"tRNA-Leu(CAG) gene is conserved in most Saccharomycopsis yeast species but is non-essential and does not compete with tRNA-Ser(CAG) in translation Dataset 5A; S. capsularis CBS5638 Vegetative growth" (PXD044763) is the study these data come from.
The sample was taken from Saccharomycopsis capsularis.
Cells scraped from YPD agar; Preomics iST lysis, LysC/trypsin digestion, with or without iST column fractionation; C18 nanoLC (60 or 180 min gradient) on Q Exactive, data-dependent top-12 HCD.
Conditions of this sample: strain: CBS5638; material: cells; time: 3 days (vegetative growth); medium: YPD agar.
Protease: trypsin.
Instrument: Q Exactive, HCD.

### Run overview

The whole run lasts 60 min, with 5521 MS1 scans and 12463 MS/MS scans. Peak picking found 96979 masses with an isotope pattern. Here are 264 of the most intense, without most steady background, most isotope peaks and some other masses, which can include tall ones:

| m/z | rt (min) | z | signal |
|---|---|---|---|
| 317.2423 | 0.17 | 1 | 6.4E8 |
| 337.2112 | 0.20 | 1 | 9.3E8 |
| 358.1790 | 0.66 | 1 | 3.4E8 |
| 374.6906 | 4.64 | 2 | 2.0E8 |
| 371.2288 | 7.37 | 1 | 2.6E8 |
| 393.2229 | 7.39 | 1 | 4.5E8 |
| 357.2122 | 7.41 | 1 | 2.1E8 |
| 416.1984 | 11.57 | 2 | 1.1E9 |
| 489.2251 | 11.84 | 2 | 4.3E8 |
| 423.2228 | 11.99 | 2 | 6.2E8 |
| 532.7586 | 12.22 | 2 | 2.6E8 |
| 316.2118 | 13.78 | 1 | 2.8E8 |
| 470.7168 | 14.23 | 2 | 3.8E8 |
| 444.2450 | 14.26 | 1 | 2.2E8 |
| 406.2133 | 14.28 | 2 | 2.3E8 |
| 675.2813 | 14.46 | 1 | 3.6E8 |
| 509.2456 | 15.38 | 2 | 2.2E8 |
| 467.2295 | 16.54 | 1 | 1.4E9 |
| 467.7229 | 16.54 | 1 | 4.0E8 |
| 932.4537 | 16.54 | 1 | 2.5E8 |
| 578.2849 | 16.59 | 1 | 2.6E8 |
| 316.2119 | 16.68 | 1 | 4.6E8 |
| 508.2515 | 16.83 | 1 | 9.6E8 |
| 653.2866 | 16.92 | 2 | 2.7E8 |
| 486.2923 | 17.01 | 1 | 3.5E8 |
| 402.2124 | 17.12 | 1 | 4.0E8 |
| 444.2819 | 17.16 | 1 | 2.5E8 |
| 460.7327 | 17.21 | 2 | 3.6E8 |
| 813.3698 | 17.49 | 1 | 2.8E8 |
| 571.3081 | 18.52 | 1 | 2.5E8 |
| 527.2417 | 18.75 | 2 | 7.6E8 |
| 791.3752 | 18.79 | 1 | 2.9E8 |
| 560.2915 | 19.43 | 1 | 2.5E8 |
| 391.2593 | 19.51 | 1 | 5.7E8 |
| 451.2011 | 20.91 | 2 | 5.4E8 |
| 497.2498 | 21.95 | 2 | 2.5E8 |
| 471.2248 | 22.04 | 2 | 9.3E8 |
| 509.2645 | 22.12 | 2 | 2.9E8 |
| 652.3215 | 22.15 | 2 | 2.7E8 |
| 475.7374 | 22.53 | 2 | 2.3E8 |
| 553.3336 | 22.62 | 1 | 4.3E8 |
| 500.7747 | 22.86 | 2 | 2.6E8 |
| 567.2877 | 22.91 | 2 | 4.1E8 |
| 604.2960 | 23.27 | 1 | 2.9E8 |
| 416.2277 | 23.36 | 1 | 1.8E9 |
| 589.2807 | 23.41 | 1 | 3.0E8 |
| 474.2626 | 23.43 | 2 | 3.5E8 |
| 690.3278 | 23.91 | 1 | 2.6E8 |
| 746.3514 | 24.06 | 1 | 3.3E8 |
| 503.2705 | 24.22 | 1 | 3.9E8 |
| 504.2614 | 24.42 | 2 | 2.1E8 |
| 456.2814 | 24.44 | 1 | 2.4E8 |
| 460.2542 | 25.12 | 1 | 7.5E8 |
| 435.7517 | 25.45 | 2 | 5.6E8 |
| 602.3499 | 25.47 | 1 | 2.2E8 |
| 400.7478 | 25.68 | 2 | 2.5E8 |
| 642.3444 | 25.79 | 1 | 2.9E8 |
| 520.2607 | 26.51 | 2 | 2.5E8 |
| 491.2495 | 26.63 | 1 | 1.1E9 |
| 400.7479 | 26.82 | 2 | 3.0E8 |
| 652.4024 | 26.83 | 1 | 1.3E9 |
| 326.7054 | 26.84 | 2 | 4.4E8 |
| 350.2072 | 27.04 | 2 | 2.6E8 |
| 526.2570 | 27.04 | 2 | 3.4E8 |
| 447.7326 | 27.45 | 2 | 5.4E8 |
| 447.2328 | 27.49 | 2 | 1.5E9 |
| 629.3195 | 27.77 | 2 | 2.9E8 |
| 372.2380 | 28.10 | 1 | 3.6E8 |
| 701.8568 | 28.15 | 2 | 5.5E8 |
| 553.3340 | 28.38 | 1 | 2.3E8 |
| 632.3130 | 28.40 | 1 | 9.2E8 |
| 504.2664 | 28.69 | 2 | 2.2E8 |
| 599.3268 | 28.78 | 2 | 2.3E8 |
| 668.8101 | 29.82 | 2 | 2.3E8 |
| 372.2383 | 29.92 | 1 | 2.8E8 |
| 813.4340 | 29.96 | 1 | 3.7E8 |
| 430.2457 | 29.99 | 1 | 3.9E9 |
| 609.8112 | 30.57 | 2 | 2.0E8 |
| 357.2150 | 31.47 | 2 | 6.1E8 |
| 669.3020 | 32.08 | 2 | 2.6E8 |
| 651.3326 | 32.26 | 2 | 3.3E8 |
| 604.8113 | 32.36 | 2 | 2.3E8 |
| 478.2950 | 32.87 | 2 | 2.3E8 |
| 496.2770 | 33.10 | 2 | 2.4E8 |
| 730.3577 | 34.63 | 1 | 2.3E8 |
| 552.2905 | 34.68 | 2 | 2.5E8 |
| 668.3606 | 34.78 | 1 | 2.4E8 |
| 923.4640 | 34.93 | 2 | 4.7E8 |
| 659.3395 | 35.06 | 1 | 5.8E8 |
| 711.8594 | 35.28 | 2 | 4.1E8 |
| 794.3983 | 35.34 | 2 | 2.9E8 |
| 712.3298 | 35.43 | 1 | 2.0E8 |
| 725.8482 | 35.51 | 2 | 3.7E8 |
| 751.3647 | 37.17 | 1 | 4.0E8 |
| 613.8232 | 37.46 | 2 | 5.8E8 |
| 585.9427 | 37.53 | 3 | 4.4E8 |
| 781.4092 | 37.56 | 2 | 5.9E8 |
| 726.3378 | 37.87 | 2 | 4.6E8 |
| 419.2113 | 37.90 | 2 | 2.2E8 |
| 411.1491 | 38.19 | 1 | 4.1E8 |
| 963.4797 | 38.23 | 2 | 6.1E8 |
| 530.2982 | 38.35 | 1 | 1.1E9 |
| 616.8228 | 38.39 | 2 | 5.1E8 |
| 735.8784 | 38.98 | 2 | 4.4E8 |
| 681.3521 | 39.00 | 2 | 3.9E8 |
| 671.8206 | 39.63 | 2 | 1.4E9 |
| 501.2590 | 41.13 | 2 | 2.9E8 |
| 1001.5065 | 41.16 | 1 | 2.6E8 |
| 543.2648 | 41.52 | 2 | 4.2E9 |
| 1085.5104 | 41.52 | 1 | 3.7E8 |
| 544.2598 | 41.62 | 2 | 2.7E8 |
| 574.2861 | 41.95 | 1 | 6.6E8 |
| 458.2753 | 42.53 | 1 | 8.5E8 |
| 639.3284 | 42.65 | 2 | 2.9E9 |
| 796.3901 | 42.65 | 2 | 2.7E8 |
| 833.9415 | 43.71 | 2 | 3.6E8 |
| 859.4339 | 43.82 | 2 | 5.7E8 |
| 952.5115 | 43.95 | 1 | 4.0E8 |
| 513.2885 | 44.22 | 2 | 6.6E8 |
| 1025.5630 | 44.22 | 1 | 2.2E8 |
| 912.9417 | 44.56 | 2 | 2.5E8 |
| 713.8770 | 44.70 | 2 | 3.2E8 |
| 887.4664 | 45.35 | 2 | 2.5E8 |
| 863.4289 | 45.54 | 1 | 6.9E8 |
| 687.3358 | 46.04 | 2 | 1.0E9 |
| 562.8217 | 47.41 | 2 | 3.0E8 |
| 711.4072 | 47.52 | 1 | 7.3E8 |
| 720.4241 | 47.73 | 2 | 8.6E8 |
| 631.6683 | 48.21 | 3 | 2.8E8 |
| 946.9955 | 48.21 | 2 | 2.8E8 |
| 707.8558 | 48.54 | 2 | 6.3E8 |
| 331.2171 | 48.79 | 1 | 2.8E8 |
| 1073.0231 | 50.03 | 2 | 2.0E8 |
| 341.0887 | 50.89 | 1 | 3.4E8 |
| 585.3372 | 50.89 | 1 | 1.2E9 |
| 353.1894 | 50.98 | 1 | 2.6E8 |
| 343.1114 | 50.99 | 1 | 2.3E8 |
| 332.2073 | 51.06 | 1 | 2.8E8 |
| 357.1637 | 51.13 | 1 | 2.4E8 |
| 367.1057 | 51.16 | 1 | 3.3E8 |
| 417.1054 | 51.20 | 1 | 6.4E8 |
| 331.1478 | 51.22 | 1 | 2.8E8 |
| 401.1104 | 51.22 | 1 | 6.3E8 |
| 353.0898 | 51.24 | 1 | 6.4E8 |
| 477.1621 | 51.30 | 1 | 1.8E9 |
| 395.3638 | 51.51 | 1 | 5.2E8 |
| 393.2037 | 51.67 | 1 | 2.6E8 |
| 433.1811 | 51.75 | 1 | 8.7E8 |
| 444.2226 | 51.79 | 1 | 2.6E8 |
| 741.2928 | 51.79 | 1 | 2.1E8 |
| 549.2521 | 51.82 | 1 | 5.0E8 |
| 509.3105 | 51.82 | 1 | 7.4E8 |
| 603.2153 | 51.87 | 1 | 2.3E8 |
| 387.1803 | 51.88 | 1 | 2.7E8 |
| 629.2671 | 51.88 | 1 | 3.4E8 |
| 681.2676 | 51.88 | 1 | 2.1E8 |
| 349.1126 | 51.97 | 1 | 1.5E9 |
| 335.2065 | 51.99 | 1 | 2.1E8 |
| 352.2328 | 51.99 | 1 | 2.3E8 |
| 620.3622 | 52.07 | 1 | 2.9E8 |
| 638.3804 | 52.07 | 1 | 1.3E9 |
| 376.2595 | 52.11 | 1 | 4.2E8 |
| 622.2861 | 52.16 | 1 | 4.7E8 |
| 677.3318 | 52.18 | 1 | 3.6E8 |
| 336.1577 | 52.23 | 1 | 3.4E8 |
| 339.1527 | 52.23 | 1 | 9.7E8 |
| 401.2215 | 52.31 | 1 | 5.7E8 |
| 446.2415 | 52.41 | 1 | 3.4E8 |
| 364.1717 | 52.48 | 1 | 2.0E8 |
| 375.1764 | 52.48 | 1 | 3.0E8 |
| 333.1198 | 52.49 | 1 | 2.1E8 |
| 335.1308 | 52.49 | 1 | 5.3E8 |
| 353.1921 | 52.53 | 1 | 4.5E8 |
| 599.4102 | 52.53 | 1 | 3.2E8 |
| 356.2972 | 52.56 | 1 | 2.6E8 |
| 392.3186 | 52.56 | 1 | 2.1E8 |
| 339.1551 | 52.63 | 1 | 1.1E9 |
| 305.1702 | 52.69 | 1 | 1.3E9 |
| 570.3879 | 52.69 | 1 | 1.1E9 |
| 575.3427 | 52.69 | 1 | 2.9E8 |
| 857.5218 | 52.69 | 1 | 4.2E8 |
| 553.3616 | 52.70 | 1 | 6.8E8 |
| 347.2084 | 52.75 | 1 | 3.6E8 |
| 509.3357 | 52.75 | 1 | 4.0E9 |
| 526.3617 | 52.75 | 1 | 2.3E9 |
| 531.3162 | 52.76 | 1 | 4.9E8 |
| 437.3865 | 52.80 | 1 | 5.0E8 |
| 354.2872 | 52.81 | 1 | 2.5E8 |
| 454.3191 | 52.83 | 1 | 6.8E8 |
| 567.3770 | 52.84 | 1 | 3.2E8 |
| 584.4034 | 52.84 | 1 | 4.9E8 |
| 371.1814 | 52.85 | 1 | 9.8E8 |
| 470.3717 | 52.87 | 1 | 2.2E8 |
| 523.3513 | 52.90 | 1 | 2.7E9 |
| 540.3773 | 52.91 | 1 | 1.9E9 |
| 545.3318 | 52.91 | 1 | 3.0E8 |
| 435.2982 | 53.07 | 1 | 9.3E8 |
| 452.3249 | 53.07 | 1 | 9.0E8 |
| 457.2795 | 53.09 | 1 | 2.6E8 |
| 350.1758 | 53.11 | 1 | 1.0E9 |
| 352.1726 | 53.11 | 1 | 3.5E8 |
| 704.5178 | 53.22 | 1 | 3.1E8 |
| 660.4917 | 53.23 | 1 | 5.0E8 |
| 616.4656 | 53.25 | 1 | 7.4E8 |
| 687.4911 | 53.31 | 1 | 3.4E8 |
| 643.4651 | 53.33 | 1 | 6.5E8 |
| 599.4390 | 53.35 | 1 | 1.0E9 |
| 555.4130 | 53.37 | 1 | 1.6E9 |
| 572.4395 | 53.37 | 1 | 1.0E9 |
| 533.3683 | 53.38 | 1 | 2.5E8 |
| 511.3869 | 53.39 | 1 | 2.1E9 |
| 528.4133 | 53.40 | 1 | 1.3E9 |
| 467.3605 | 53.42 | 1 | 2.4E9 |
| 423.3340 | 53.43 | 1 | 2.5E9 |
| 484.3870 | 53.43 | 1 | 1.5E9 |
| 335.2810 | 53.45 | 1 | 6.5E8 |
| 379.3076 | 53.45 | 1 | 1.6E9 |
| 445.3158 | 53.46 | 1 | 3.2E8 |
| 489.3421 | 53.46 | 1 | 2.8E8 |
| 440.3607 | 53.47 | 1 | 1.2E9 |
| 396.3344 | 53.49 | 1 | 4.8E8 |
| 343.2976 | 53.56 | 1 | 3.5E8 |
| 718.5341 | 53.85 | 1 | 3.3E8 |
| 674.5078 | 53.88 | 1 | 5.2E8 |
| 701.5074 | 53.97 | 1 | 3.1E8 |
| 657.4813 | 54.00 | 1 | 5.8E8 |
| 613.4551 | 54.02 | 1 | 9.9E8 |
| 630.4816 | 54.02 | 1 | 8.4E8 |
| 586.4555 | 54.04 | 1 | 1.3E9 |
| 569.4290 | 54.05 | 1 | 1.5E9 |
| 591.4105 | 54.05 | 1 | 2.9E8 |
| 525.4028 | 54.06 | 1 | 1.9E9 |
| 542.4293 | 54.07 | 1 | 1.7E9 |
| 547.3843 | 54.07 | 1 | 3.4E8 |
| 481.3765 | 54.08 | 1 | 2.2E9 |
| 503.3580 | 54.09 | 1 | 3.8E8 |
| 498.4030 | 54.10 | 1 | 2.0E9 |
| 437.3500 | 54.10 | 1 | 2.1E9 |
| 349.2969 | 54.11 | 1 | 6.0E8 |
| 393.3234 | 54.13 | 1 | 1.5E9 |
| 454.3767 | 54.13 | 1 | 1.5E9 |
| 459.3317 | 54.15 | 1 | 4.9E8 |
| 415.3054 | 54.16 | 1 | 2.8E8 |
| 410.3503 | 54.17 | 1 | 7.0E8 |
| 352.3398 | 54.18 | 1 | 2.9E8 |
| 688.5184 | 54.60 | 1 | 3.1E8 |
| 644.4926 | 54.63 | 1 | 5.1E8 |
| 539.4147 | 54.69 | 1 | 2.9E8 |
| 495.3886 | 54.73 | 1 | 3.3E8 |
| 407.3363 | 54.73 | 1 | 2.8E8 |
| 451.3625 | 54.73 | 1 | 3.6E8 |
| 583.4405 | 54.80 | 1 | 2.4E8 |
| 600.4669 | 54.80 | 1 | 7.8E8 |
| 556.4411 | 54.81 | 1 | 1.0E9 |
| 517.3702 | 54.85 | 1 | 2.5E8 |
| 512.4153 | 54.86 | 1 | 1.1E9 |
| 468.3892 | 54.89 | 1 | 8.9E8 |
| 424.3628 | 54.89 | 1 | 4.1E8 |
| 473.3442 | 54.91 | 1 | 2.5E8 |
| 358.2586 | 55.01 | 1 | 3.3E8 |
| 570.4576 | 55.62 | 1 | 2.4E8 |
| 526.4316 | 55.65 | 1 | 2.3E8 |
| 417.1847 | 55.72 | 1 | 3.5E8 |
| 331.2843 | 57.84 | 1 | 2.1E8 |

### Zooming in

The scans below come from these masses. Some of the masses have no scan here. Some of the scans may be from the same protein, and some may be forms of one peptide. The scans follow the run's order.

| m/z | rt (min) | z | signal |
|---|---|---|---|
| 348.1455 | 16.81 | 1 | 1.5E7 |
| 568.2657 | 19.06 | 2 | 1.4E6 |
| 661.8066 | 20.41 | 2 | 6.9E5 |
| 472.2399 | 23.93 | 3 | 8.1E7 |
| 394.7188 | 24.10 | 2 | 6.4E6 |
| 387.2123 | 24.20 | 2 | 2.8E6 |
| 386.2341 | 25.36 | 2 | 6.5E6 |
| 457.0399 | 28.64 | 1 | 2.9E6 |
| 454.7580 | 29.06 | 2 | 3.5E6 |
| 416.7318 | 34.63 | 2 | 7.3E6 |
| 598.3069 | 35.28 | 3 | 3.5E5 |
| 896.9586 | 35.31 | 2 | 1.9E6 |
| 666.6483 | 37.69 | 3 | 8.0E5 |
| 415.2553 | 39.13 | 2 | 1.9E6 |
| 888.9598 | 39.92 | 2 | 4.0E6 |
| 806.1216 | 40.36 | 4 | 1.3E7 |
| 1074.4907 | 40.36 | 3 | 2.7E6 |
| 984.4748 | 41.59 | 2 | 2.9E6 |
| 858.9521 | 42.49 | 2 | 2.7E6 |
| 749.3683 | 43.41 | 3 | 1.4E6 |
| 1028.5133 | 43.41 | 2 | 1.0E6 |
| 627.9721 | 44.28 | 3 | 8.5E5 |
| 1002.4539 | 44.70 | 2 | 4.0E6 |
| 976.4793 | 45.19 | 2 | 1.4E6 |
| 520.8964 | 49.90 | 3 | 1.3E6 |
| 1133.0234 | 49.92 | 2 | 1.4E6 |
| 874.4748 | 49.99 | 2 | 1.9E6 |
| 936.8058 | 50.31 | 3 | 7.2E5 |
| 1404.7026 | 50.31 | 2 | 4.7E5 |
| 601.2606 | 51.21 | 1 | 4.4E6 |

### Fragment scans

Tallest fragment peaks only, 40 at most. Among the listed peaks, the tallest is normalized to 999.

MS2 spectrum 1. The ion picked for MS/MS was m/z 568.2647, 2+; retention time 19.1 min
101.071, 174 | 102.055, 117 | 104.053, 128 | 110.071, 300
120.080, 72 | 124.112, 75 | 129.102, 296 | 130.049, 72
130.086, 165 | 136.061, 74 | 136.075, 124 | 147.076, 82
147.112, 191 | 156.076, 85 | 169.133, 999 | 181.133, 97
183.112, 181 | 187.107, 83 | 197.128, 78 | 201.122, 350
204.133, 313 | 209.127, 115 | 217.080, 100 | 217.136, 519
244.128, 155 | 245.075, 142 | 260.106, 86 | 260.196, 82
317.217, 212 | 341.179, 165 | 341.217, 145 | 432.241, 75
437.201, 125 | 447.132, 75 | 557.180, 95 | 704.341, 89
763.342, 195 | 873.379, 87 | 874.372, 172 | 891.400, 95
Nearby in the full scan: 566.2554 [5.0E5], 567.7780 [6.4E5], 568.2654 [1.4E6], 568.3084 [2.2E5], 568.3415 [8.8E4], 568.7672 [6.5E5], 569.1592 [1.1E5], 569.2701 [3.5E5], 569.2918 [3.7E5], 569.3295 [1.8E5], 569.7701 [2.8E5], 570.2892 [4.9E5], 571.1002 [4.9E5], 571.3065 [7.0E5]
Best hit: LMQSDEDIGK [99%]
Source protein: Negative cofactor 2 transcription regulator complex subunit (DASC09_027830, A0AAV5QMS0, Saccharomycopsis crataegensis)
Peaks accounted for: imm. Q 101.071 | imm. E 102.055 | imm. M 104.053 | y1-H2O 129.102 | y1-NH3 130.086 | y1 147.112 | y2-NH3 187.107 | y2 204.133 | a2 217.136 | y3 317.217 | y4 432.241 | y8-H2O++ 437.201 | internal SDED 447.132 | y7 763.342 | y8-NH3 874.372 | y8 891.400

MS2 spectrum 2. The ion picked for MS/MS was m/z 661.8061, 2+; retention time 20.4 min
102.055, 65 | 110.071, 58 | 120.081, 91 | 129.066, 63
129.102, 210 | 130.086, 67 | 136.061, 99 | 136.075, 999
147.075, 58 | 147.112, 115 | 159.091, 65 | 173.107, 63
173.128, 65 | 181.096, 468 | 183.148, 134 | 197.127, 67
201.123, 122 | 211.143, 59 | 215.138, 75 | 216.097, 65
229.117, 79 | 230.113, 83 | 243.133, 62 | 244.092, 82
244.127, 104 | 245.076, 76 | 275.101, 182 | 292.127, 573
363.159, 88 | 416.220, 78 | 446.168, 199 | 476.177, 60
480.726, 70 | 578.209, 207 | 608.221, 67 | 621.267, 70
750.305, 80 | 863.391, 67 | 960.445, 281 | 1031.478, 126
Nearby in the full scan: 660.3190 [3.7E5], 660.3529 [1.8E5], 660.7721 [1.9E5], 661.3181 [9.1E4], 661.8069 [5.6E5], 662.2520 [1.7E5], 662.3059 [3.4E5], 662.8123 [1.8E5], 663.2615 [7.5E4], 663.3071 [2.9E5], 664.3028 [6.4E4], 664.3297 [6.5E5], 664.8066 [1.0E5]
Best hit: no peptide assigned

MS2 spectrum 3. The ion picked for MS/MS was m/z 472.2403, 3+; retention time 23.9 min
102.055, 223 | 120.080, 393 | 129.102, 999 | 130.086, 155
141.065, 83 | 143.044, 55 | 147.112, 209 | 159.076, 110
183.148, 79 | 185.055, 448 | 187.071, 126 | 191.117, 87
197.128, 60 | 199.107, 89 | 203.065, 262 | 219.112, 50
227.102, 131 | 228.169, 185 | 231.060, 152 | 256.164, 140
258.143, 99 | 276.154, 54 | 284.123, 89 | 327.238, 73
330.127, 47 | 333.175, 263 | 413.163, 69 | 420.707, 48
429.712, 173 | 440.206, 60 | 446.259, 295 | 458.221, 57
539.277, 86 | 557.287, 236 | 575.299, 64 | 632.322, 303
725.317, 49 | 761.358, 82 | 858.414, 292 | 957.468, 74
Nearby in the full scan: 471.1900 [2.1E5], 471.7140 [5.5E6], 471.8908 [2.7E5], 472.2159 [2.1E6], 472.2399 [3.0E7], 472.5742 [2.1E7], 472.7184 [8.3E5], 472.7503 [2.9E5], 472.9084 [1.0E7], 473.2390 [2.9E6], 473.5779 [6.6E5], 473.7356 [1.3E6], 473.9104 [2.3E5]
Best hit: unidentified

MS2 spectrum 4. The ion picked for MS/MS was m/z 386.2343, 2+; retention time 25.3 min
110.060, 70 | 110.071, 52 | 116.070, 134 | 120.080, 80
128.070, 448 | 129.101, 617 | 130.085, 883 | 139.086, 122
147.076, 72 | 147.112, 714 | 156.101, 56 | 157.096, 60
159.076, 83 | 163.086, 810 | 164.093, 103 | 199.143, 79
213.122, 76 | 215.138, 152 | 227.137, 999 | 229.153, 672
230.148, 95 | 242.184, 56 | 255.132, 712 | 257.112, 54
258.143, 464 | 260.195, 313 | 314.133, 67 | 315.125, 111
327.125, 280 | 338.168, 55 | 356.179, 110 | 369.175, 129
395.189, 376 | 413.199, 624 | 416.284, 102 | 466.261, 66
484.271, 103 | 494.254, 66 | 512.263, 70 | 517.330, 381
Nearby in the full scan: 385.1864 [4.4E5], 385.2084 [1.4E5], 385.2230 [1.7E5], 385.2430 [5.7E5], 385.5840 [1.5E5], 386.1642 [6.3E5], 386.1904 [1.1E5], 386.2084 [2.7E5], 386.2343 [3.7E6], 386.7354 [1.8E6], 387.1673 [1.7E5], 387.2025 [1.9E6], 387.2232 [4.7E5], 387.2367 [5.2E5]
Best hit: (+26)-VETGVIK [90%]
Source protein: Translation elongation factor 1-alpha (A9QGY8, Saccharomycopsis capsularis)
Peaks accounted for: y1-H2O 129.101 | y1-NH3 130.085 | y1 147.112 | internal GV 157.096 | internal TG 159.076 | a2 227.137 | y2-H2O 242.184 | b2 255.132 | internal TGV 258.143 | y2 260.195 | b3-H2O 338.168 | b3 356.179 | b4-H2O 395.189 | b4 413.199 | y4 416.284 | a5 484.271 | b5-H2O 494.254 | b5 512.263 | y5 517.330

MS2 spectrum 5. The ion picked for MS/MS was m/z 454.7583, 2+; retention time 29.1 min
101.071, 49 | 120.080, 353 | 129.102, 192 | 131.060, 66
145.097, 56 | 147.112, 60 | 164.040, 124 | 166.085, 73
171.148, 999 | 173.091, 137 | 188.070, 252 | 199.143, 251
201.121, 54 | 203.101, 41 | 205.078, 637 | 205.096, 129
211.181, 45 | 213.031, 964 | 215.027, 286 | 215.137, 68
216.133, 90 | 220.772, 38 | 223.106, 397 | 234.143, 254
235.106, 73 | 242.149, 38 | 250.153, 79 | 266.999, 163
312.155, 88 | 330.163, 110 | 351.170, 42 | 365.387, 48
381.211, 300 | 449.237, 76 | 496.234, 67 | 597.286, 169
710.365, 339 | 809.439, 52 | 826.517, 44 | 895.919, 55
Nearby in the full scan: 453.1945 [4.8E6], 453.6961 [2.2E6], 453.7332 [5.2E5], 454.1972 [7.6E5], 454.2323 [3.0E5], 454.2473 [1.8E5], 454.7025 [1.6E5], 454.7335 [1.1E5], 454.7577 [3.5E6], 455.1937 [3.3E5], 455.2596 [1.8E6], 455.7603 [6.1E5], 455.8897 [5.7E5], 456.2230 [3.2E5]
Best hit: unknown

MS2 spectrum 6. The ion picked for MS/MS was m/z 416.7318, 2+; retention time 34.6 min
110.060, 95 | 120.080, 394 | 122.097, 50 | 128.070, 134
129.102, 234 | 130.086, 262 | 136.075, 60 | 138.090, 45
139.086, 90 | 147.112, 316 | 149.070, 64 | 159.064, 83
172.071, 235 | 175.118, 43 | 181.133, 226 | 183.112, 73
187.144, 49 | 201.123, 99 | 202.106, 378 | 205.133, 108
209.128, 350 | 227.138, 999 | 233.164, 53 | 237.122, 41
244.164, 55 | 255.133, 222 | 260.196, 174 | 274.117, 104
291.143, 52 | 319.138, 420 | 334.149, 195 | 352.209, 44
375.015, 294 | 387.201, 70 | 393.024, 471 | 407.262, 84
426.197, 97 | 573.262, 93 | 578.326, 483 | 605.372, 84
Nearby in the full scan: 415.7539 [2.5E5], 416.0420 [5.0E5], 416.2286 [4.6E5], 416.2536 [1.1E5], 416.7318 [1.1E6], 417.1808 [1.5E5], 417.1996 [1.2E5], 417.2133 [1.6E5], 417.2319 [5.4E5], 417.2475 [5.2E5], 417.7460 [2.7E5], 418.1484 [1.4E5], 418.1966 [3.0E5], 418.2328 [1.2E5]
Best hit: (+26)-EVGNFIK [80%] or another sequence or form [20%]
Source protein: Translation elongation factor 1-alpha (A9QGY8, Saccharomycopsis capsularis), if the peptide is right
Peaks accounted for: imm. F 120.080 | a1 128.070 | y1-H2O 129.102 | y1-NH3 130.086 | y1 147.112 | internal GN 172.071 | a2 227.138 | b2-H2O 237.122 | b2 255.133 | y2 260.196 | internal GNF 319.138 | y3 407.262 | b4 426.197 | b5 573.262 | y5 578.326

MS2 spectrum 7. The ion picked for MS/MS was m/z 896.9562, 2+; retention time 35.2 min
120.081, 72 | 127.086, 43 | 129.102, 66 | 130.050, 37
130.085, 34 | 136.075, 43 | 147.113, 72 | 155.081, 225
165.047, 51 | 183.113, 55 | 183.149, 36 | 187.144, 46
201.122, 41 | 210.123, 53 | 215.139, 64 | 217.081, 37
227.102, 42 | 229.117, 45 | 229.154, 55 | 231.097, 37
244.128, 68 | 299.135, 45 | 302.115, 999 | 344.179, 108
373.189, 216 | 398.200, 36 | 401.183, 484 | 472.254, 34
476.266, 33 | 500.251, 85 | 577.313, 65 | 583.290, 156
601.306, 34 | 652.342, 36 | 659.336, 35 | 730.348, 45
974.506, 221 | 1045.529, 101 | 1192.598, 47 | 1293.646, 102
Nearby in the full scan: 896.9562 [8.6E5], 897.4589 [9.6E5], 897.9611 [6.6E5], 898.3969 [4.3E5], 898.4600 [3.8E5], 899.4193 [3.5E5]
Best hit: (+26)-AGM(ox)VVTFAPSNVTTEVK [90%]
Source protein: Translation elongation factor 1-alpha (A9QGY8, Saccharomycopsis capsularis)
Peaks accounted for: imm. F 120.081 | a2 127.086 | y1-H2O 129.102 | y1-NH3 130.085 | y1 147.113 | b2 155.081 | internal VT-H2O 183.113 | internal VT 201.122 | internal EV 229.117 | y2-NH3 229.154 | internal TE 231.097 | internal PSN 299.135 | b3 302.115 | a4 373.189 | internal PSNV 398.200 | b4 401.183 | a5 472.254 | y4 476.266 | b5 500.251 | y5 577.313 | b6-H2O 583.290 | b6 601.306 | b7-H2O 730.348 | y9 974.506 | y10 1045.529 | y11 1192.598 | y12 1293.646

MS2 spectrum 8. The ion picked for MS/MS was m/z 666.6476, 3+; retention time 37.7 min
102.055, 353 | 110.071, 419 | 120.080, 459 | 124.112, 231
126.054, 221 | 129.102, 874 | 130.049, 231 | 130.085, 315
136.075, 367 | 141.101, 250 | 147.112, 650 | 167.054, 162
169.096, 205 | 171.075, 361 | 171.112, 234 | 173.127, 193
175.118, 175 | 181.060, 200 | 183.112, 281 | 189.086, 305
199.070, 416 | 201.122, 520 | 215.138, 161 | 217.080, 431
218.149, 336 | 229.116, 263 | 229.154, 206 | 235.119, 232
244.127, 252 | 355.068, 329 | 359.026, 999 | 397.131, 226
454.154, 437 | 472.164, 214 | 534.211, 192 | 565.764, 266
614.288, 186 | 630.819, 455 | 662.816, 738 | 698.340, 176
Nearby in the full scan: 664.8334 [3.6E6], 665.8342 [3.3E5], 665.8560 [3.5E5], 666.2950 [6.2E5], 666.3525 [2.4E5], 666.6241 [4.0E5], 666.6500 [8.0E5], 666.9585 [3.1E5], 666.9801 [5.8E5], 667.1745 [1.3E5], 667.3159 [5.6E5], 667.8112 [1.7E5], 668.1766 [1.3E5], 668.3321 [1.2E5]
Best hit: Q(deam)SDTGLAPPHLWDVM(ox)ADK [70%] or QSDTGLAPPHLWDVM(ox)ADK picked at isotope +1 [15%]
The 1 Da shift has two readings: isotope or deamidation.
Source protein: 26S proteasome regulatory subunit 7 homolog (DASC09_010910, A0AAV5QGN8, Saccharomycopsis crataegensis)
Peaks accounted for under the best match: a1 102.055 | imm. H 110.071 | y1-H2O 129.102 | y1-NH3 130.085 | y1 147.112 | a2 189.086 | b2-H2O 199.070 | b2 217.080 | y2-H2O 244.127 | b5-H2O 472.164 | y9++ 565.764 | y10++ 614.288 | y11-CH4SO++ 630.819 | y11++ 662.816 | y12++ 698.340

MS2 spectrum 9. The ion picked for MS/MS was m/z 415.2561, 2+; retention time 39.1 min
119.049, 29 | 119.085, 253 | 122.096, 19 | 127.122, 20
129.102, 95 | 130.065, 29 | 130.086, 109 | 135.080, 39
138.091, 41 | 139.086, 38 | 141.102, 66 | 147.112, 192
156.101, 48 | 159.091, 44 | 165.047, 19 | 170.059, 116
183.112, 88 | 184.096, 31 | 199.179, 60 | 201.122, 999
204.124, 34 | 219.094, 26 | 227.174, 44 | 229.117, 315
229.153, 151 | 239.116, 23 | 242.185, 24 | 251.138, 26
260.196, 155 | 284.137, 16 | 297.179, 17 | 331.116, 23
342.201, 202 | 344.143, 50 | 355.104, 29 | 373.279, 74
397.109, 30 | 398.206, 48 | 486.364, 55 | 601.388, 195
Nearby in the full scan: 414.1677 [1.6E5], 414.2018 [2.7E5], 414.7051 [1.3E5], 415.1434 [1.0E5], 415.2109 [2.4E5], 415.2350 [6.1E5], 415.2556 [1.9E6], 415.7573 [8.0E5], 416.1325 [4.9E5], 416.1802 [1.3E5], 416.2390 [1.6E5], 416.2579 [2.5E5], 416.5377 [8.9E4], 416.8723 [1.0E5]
Best hit: none found

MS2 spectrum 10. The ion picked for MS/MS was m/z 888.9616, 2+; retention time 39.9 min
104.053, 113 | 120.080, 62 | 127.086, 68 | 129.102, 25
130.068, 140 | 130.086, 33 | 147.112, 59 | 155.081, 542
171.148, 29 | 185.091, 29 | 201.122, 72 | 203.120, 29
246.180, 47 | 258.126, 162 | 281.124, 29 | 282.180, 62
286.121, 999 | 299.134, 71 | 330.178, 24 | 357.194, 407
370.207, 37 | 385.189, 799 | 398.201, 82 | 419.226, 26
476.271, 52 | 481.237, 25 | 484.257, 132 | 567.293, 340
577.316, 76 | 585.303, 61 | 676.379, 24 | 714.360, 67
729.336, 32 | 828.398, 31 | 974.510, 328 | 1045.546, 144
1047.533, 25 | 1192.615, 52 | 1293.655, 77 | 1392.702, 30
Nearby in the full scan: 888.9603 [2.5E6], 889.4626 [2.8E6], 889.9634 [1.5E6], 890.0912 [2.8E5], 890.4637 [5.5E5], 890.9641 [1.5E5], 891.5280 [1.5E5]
Compared with scan 7, the neutral mass is about 15.99 Da lighter. The peaks in common include scan 7's b2, y1, y4, y5, y9, y10, y11 and y12. Moved by the same mass: that scan's b3 to 286.121, b4 to 385.189, b5 to 484.257, b6 to 585.303.
Best hit: (+26)-AGMVVTFAPSNVTTEVK [90%]
Source protein: Translation elongation factor 1-alpha (A9QGY8, Saccharomycopsis capsularis)
Peaks accounted for: imm. M 104.053 | imm. F 120.080 | a2 127.086 | y1-H2O 129.102 | y1-NH3 130.086 | y1 147.112 | b2 155.081 | internal PS 185.091 | internal VT 201.122 | y2 246.180 | a3 258.126 | internal PSN-H2O 281.124 | b3 286.121 | internal PSN 299.134 | a4 357.194 | b4 385.189 | internal PSNV 398.201 | internal VTFA 419.226 | y4 476.271 | b5 484.257 | b6-H2O 567.293 | y5 577.316 | b6 585.303 | y6 676.379 | b7-H2O 714.360 | y9 974.510 | y10 1045.546 | y11 1192.615 | y12 1293.655

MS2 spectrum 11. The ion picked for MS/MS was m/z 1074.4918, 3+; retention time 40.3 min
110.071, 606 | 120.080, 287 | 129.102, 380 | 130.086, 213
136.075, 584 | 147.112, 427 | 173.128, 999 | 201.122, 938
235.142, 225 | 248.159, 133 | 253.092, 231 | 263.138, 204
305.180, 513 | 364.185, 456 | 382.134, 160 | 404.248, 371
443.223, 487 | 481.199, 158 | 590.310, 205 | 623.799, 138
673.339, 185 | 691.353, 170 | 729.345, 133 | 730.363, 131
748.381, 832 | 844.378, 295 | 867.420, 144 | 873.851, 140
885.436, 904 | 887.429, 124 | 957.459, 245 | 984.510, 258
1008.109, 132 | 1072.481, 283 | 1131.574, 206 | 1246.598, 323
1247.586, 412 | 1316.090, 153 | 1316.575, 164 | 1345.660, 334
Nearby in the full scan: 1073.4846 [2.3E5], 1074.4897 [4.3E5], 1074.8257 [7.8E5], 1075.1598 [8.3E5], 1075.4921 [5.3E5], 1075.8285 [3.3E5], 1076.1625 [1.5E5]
Best hit: TVYVEHDIDGSEDDTSIVDFVHGTGEVGTK [99%]
Source protein: Translation elongation factor EF-3 (DASC09_002270, A0AAV5QDZ7, Saccharomycopsis crataegensis)
Peaks accounted for: imm. H 110.071 | imm. F 120.080 | y1-H2O 129.102 | y1-NH3 130.086 | imm. Y 136.075 | y1 147.112 | a2 173.128 | b2 201.122 | internal VY-CO 235.142 | y2 248.159 | internal HD 253.092 | internal VY 263.138 | y3 305.180 | b3 364.185 | internal EHD 382.134 | y4 404.248 | y9++ 443.223 | internal VEHD 481.199 | y6 590.310 | y12++ 623.799 | y13++ 673.339 | y7 691.353 | b6 729.345 | y8-H2O 730.363 | y8 748.381 | b7 844.378 | y9-H2O 867.420 | y9 885.436 | b8 957.459 | y10 984.510 | b9 1072.481 | y11 1131.574 | y12 1246.598 | b24++ 1316.575 | y13 1345.660

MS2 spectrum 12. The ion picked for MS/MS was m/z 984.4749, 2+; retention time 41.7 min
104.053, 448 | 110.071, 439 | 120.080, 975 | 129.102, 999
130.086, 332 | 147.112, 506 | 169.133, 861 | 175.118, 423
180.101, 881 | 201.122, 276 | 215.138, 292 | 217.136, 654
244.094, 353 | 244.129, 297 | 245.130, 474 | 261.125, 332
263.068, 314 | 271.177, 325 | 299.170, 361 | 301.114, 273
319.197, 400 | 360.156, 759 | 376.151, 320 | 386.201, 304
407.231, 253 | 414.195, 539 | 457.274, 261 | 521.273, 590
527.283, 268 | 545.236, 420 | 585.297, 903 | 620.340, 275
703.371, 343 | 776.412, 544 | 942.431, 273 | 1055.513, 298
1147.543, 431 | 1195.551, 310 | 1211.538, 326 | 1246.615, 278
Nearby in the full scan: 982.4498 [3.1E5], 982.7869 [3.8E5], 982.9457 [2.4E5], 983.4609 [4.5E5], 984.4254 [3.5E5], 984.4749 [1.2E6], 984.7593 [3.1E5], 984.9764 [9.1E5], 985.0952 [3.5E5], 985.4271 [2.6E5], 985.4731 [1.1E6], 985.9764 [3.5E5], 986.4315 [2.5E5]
Best hit: IMDAGGLVSDEIM(ox)VNM(ox)IK [75%] or IM(ox)DAGGLVSDEIMVNM(ox)IK [10%]
Positional isomers that this scan does not fully resolve.
Source protein: Adenylate kinase (ADK1, A0AAV5QXF8, Saccharomycopsis crataegensis)
Peaks accounted for under the best match: imm. M 104.053 | y1-H2O 129.102 | y1-NH3 130.086 | y1 147.112 | a2 217.136 | internal DAG 244.094 | b2 245.130 | internal AGGL 299.170 | internal DAGG 301.114 | b3 360.156 | y3 407.231 | y4-CH4SO 457.274 | y4 521.273 | b6 545.236 | y5 620.340

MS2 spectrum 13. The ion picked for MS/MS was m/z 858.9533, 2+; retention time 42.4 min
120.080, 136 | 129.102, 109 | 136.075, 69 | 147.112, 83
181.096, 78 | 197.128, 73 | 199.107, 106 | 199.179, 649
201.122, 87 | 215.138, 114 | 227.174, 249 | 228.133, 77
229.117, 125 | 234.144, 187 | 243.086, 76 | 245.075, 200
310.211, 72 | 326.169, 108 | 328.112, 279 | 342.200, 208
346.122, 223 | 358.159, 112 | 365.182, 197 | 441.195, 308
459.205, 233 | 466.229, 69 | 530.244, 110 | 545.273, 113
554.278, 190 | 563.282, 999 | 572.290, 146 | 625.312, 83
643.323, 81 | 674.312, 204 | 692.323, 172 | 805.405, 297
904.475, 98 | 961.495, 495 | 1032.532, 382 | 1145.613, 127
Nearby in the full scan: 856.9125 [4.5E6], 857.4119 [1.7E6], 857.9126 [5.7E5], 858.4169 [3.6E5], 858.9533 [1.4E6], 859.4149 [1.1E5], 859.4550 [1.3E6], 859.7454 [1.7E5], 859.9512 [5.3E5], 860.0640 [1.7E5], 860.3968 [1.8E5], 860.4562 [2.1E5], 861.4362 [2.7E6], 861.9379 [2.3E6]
Best hit: none found

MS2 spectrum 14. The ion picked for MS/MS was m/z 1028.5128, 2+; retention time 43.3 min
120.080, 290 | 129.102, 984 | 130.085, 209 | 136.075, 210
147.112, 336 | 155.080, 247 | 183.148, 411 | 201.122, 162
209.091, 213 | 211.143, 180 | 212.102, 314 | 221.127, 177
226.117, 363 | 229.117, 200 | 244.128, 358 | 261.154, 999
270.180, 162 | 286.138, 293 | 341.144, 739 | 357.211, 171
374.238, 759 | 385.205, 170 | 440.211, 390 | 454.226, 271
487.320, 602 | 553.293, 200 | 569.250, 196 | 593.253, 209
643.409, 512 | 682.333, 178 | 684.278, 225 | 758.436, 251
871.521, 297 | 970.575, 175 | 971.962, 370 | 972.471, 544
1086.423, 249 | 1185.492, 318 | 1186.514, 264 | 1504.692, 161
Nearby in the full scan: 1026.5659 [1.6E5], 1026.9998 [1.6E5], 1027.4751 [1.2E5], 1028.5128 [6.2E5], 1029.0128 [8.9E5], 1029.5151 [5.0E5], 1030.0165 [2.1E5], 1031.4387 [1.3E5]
Best hit: IPGGEVEDC(cam)EVLDGVILNK [99%]
Source protein: T-complex protein 1 subunit gamma (DASC09_051860, A0AAV5QTI2, Saccharomycopsis crataegensis)
Peaks accounted for: y1-H2O 129.102 | y1-NH3 130.085 | y1 147.112 | internal PG 155.080 | a2 183.148 | internal EV-CO 201.122 | b2 211.143 | internal PGG 212.102 | internal EV 229.117 | y2-NH3 244.128 | y2 261.154 | internal GVI 270.180 | internal GEV 286.138 | internal PGGE 341.144 | y3-NH3 357.211 | y3 374.238 | internal VLDG 385.205 | internal PGGEV 440.211 | b5 454.226 | y4 487.320 | b6 553.293 | internal PGGEVE 569.250 | y6 643.409 | b7 682.333 | y7 758.436 | y8 871.521 | y9 970.575 | y18++ 971.962 | y18++ iso1 972.471 | b10 1086.423 | b11 1185.492

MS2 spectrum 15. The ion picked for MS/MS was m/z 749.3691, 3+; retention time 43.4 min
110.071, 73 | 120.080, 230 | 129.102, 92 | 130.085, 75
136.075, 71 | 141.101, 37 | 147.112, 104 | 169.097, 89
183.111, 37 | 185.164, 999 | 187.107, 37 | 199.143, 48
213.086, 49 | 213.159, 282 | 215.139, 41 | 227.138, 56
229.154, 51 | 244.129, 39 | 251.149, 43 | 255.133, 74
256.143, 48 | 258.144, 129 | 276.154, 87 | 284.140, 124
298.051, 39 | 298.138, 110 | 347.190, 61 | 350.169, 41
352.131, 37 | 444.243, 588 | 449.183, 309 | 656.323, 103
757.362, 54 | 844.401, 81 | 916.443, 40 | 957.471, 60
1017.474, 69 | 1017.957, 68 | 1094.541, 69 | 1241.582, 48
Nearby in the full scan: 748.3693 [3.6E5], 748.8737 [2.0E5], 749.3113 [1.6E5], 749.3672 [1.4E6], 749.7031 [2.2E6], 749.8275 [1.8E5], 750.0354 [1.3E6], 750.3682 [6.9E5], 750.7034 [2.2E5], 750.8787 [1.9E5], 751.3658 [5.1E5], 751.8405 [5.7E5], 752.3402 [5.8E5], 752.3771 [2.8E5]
Best hit: IVSDFDNTLFHISTPDPAEK [99%]
Source protein: Arp2/3 complex 34 kDa subunit (DASC09_014100, A0AAV5QI73, Saccharomycopsis crataegensis)
Peaks accounted for: imm. H 110.071 | imm. F 120.080 | y1-H2O 129.102 | y1-NH3 130.085 | internal PA-CO 141.101 | y1 147.112 | internal PA 169.097 | a2 185.164 | internal VS 187.107 | internal PD 213.086 | b2 213.159 | internal TL 215.139 | internal HI 251.149 | y2-H2O 258.144 | y2 276.154 | internal PAE 298.138 | y3 347.190 | y4 444.243 | y6 656.323 | y7 757.362 | y8 844.401 | y16++ 916.443 | y18++ 1017.474 | y10 1094.541

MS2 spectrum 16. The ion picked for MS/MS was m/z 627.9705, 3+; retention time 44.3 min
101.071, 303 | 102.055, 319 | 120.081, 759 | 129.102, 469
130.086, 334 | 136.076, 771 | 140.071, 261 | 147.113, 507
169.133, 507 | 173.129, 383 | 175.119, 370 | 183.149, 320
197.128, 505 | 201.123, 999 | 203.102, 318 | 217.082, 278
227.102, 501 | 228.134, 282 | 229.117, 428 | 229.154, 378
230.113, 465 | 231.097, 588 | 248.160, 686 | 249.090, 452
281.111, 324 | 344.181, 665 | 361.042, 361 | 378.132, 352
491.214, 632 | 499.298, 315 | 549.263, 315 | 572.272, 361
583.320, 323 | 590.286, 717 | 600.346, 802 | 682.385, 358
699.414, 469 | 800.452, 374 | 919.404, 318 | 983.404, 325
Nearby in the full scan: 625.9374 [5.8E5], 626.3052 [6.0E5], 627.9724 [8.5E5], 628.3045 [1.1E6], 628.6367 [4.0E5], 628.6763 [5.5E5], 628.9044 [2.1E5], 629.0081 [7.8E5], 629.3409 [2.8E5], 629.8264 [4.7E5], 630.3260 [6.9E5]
Best hit: M(ox)TELVPVLSEAM(ox)WDTK [99%]
Source protein: Translation elongation factor EF-3 (DASC09_002270, A0AAV5QDZ7, Saccharomycopsis crataegensis)
Peaks accounted for: imm. E 102.055 | y1-H2O 129.102 | y1-NH3 130.086 | y1 147.113 | y2 248.160 | b2 249.090 | internal TEL 344.181 | b3 378.132 | b4 491.214 | y4 549.263 | b5-H2O 572.272 | b5 590.286 | y8 983.404

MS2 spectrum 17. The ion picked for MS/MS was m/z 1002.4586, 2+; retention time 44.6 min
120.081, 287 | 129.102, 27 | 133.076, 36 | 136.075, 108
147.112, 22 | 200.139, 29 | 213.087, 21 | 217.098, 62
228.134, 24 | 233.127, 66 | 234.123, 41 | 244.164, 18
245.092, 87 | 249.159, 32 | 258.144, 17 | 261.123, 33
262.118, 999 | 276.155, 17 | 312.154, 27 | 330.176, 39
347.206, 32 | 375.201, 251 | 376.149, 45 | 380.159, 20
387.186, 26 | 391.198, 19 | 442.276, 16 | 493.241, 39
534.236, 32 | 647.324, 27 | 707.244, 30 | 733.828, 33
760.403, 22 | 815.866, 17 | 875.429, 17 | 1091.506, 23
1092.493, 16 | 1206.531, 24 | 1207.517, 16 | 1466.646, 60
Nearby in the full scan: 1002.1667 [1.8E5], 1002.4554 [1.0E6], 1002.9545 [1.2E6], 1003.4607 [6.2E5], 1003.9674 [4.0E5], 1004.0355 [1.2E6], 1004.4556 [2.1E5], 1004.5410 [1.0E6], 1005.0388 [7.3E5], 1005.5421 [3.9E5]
Best hit: FNIYPYDSEDLLEEEK [99%]
Source protein: Cell division control protein 10 (DASC09_023780, A0AAV5QLK1, Saccharomycopsis crataegensis)
Peaks accounted for: imm. F 120.081 | y1-H2O 129.102 | imm. Y 136.075 | y1 147.112 | internal NI-CO 200.139 | internal NI 228.134 | internal YP-CO 233.127 | a2 234.123 | b2-NH3 245.092 | y2-H2O 258.144 | internal YP 261.123 | b2 262.118 | y2 276.155 | a3 347.206 | b3 375.201 | internal PYD 376.149 | y3-H2O 387.186 | internal NIY 391.198 | y4 534.236 | y5 647.324 | internal PYDSED 707.244 | y12++ 733.828 | y6 760.403 | y7 875.429 | y9 1091.506 | y10 1206.531 | y12 1466.646

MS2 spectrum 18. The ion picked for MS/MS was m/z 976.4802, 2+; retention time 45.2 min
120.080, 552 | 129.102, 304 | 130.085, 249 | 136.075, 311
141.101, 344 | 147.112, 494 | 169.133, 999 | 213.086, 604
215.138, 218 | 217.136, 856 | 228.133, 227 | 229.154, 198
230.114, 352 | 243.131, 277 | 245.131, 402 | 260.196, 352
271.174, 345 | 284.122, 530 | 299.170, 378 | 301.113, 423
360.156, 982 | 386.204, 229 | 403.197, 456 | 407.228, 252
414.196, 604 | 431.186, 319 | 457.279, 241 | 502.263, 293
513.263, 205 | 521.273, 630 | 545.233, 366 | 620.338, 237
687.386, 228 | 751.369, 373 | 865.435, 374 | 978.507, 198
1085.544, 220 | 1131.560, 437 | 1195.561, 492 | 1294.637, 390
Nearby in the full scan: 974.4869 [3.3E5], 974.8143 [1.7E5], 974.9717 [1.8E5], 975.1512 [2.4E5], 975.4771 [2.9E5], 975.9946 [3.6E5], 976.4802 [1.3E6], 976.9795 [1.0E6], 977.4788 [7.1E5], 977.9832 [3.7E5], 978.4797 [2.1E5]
Best hit: IMDAGGLVSDEIMVNM(ox)IK [99%]
Source protein: Adenylate kinase (ADK1, A0AAV5QXF8, Saccharomycopsis crataegensis)
Peaks accounted for: y1-H2O 129.102 | y1-NH3 130.085 | y1 147.112 | a2 217.136 | internal GGL 228.133 | b2 245.131 | y2 260.196 | internal AGGL 299.170 | internal DAGG 301.113 | b3 360.156 | a4 403.197 | y3 407.228 | b4 431.186 | y4 521.273 | b6 545.233 | y5 620.338 | y6-CH4SO 687.386 | y6 751.369 | y10-CH4SO 1131.560 | y10 1195.561 | y11 1294.637

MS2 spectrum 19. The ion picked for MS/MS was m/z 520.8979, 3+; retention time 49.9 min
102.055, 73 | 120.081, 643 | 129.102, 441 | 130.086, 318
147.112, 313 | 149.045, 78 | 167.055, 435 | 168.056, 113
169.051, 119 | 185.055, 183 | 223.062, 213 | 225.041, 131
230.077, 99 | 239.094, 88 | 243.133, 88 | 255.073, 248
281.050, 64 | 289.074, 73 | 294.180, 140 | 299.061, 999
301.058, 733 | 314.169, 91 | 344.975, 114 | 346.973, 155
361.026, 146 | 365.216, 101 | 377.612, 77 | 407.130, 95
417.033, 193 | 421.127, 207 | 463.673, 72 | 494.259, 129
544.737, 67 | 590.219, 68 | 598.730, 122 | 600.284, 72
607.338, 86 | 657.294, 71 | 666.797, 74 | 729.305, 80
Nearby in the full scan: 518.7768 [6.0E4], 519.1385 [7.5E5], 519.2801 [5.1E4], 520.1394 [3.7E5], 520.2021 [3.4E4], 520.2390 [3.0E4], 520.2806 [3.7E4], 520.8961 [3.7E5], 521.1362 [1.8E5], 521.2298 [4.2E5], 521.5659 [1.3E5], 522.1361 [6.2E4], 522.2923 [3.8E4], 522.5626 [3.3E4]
Best hit: DNDSELEIIEAFK + a potassium ion in place of a proton (+37.956 Da) (site open) [90%]
Source protein: Calmodulin (DASC09_054460, A0AAV5QUC5, Saccharomycopsis crataegensis)
Peaks accounted for: imm. E 102.055 | imm. F 120.081 | y1-H2O 129.102 | y1-NH3 130.086 | y1 147.112 | b2 230.077 | y2 294.180 | internal IEA 314.169 | y3 365.216 | y4 494.259 | y10-NH3++ 600.284 | y5 607.338

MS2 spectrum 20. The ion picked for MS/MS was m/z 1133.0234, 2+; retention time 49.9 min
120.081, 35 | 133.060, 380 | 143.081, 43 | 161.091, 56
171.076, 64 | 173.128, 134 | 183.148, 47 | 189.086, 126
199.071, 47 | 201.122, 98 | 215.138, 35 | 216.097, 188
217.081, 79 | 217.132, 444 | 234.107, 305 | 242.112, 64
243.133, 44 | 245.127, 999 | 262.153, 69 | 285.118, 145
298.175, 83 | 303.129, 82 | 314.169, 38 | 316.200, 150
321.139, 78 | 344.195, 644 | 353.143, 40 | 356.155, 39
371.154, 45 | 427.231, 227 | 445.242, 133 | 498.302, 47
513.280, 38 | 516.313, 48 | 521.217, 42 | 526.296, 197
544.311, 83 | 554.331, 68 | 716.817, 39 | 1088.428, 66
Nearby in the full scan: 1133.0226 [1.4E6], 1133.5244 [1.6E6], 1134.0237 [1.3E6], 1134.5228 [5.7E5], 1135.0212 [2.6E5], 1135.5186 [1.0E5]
Best hit: TVPFVPISGWNGDNM(ox)IEASTN [85%] or another sequence or form [15%]
Source protein: Translation elongation factor 1-alpha (A9QGY8, Saccharomycopsis capsularis)
Peaks accounted for: imm. F 120.081 | y1 133.060 | a2 173.128 | b2 201.122 | y2-H2O 216.097 | y2-NH3 217.081 | y2 234.107 | b3 298.175 | y3-H2O 303.129 | internal IEA 314.169 | y3 321.139 | internal VPF 344.195 | b4-H2O 427.231 | b4 445.242 | a5 516.313 | y5 521.217 | b5-H2O 526.296 | b5 544.311 | internal PFVPI 554.331

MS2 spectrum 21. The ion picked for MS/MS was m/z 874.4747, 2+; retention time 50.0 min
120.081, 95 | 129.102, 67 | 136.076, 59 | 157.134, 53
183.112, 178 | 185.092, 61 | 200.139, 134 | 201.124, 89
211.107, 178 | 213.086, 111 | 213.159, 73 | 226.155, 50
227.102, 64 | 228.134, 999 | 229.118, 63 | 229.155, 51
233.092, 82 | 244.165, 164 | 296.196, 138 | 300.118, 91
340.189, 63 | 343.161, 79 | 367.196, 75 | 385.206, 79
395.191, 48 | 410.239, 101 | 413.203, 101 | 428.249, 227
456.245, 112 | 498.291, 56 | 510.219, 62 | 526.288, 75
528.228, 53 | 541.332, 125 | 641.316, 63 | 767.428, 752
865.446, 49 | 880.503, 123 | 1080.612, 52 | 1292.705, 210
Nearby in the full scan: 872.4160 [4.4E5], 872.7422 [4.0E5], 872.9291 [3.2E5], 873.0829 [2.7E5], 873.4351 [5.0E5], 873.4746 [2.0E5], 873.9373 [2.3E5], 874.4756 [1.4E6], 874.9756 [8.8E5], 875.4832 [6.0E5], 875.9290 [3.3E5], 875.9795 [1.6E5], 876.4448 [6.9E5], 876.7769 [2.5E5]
Best hit: unassigned

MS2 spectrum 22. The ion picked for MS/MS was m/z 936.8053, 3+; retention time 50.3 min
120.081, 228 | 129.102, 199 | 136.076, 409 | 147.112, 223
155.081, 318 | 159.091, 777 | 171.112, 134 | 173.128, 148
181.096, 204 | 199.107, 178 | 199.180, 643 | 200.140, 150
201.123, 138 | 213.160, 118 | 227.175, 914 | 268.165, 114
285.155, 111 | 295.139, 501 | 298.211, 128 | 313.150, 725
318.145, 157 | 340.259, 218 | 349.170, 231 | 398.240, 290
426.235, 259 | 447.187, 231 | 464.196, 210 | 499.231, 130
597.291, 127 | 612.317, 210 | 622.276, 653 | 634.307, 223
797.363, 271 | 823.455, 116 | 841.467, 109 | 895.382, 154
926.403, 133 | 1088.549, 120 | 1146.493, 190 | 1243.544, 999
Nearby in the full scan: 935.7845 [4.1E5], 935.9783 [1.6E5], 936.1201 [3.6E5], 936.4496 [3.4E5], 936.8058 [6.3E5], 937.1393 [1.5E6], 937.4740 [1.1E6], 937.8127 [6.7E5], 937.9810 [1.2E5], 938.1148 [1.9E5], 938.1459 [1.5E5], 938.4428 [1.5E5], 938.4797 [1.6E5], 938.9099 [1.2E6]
Best hit: VLIATGGRSVWPTNIPGYEYGIDSDK [90%]
Source protein: Glutathione reductase (DASC09_037590, A0AAV5QPT3, Saccharomycopsis crataegensis)
Peaks accounted for: y1-H2O 129.102 | imm. Y 136.076 | y1 147.112 | imm. W 159.091 | b2 213.160 | internal IPG 268.165 | internal PTN-H2O 295.139 | internal LIA 298.211 | internal PTN 313.150 | internal PGY 318.145 | y3 349.170 | internal PTNI 426.235 | internal PGYE 447.187 | y4 464.196 | internal WPTN 499.231 | y11++ 622.276 | y6 634.307 | y7 797.363 | b16-NH3++ 823.455 | y8 926.403 | y10 1146.493 | y11 1243.544

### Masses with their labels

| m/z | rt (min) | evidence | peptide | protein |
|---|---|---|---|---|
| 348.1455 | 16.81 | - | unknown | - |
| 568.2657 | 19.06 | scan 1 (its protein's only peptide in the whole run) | LMQSDEDIGK | Negative cofactor 2 transcription regulator complex subunit (A0AAV5QMS0) (rests on one peptide) |
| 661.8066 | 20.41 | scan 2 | unknown | - |
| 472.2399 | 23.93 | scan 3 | unknown | - |
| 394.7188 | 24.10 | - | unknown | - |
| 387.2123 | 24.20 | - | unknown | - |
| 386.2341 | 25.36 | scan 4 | (+26)-VETGVIK | Translation elongation factor 1-alpha (A9QGY8) |
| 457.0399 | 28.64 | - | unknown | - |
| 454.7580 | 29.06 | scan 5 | unknown | - |
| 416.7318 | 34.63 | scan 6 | (+26)-EVGNFIK (uncertain) | Translation elongation factor 1-alpha (A9QGY8), if the peptide is right |
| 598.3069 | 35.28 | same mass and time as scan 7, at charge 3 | (+26)-AGM(ox)VVTFAPSNVTTEVK | Translation elongation factor 1-alpha (A9QGY8) |
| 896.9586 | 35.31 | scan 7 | (+26)-AGM(ox)VVTFAPSNVTTEVK | Translation elongation factor 1-alpha (A9QGY8) |
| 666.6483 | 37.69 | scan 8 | Q(deam)SDTGLAPPHLWDVM(ox)ADK (uncertain) | 26S proteasome regulatory subunit 7 homolog (A0AAV5QGN8) |
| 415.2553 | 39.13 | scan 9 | unknown | - |
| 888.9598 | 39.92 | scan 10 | (+26)-AGMVVTFAPSNVTTEVK | Translation elongation factor 1-alpha (A9QGY8) |
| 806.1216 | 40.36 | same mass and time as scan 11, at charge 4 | TVYVEHDIDGSEDDTSIVDFVHGTGEVGTK | Translation elongation factor EF-3 (A0AAV5QDZ7) |
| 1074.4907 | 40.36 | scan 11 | TVYVEHDIDGSEDDTSIVDFVHGTGEVGTK | Translation elongation factor EF-3 (A0AAV5QDZ7) |
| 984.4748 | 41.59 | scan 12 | IMDAGGLVSDEIM(ox)VNM(ox)IK (site uncertain) | ADK1 |
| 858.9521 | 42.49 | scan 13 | unknown | - |
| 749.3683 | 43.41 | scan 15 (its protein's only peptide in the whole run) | IVSDFDNTLFHISTPDPAEK | Arp2/3 complex 34 kDa subunit (A0AAV5QI73) (rests on one peptide) |
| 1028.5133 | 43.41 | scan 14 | IPGGEVEDC(cam)EVLDGVILNK | T-complex protein 1 subunit gamma (A0AAV5QTI2) |
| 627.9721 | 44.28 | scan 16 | M(ox)TELVPVLSEAM(ox)WDTK | Translation elongation factor EF-3 (A0AAV5QDZ7) |
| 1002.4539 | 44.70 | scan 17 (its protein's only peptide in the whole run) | FNIYPYDSEDLLEEEK | Cell division control protein 10 (A0AAV5QLK1) (rests on one peptide) |
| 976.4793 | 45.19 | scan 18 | IMDAGGLVSDEIMVNM(ox)IK | ADK1 |
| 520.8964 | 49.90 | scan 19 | DNDSELEIIEAFK + a potassium ion in place of a proton (+37.956 Da) (site open) | Calmodulin (A0AAV5QUC5) |
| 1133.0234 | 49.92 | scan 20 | TVPFVPISGWNGDNM(ox)IEASTN | Translation elongation factor 1-alpha (A9QGY8) |
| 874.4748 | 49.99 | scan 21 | unknown | - |
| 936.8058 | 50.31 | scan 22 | VLIATGGRSVWPTNIPGYEYGIDSDK | Glutathione reductase (A0AAV5QPT3) |
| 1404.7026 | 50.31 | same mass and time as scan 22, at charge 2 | VLIATGGRSVWPTNIPGYEYGIDSDK | Glutathione reductase (A0AAV5QPT3) |
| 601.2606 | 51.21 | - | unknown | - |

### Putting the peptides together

- Scans 4, 7, 10 and 20: 3 peptides of Translation elongation factor 1-alpha (A9QGY8, Saccharomycopsis capsularis). These scans cover residues 86-106 and 166-189 of its 325 residues. Scan 6 may belong here too.
- Scans 11 and 16: 2 peptides of Translation elongation factor EF-3 (DASC09_002270, A0AAV5QDZ7, Saccharomycopsis crataegensis). These scans cover residues 169-184 and 493-522 of its 1046 residues.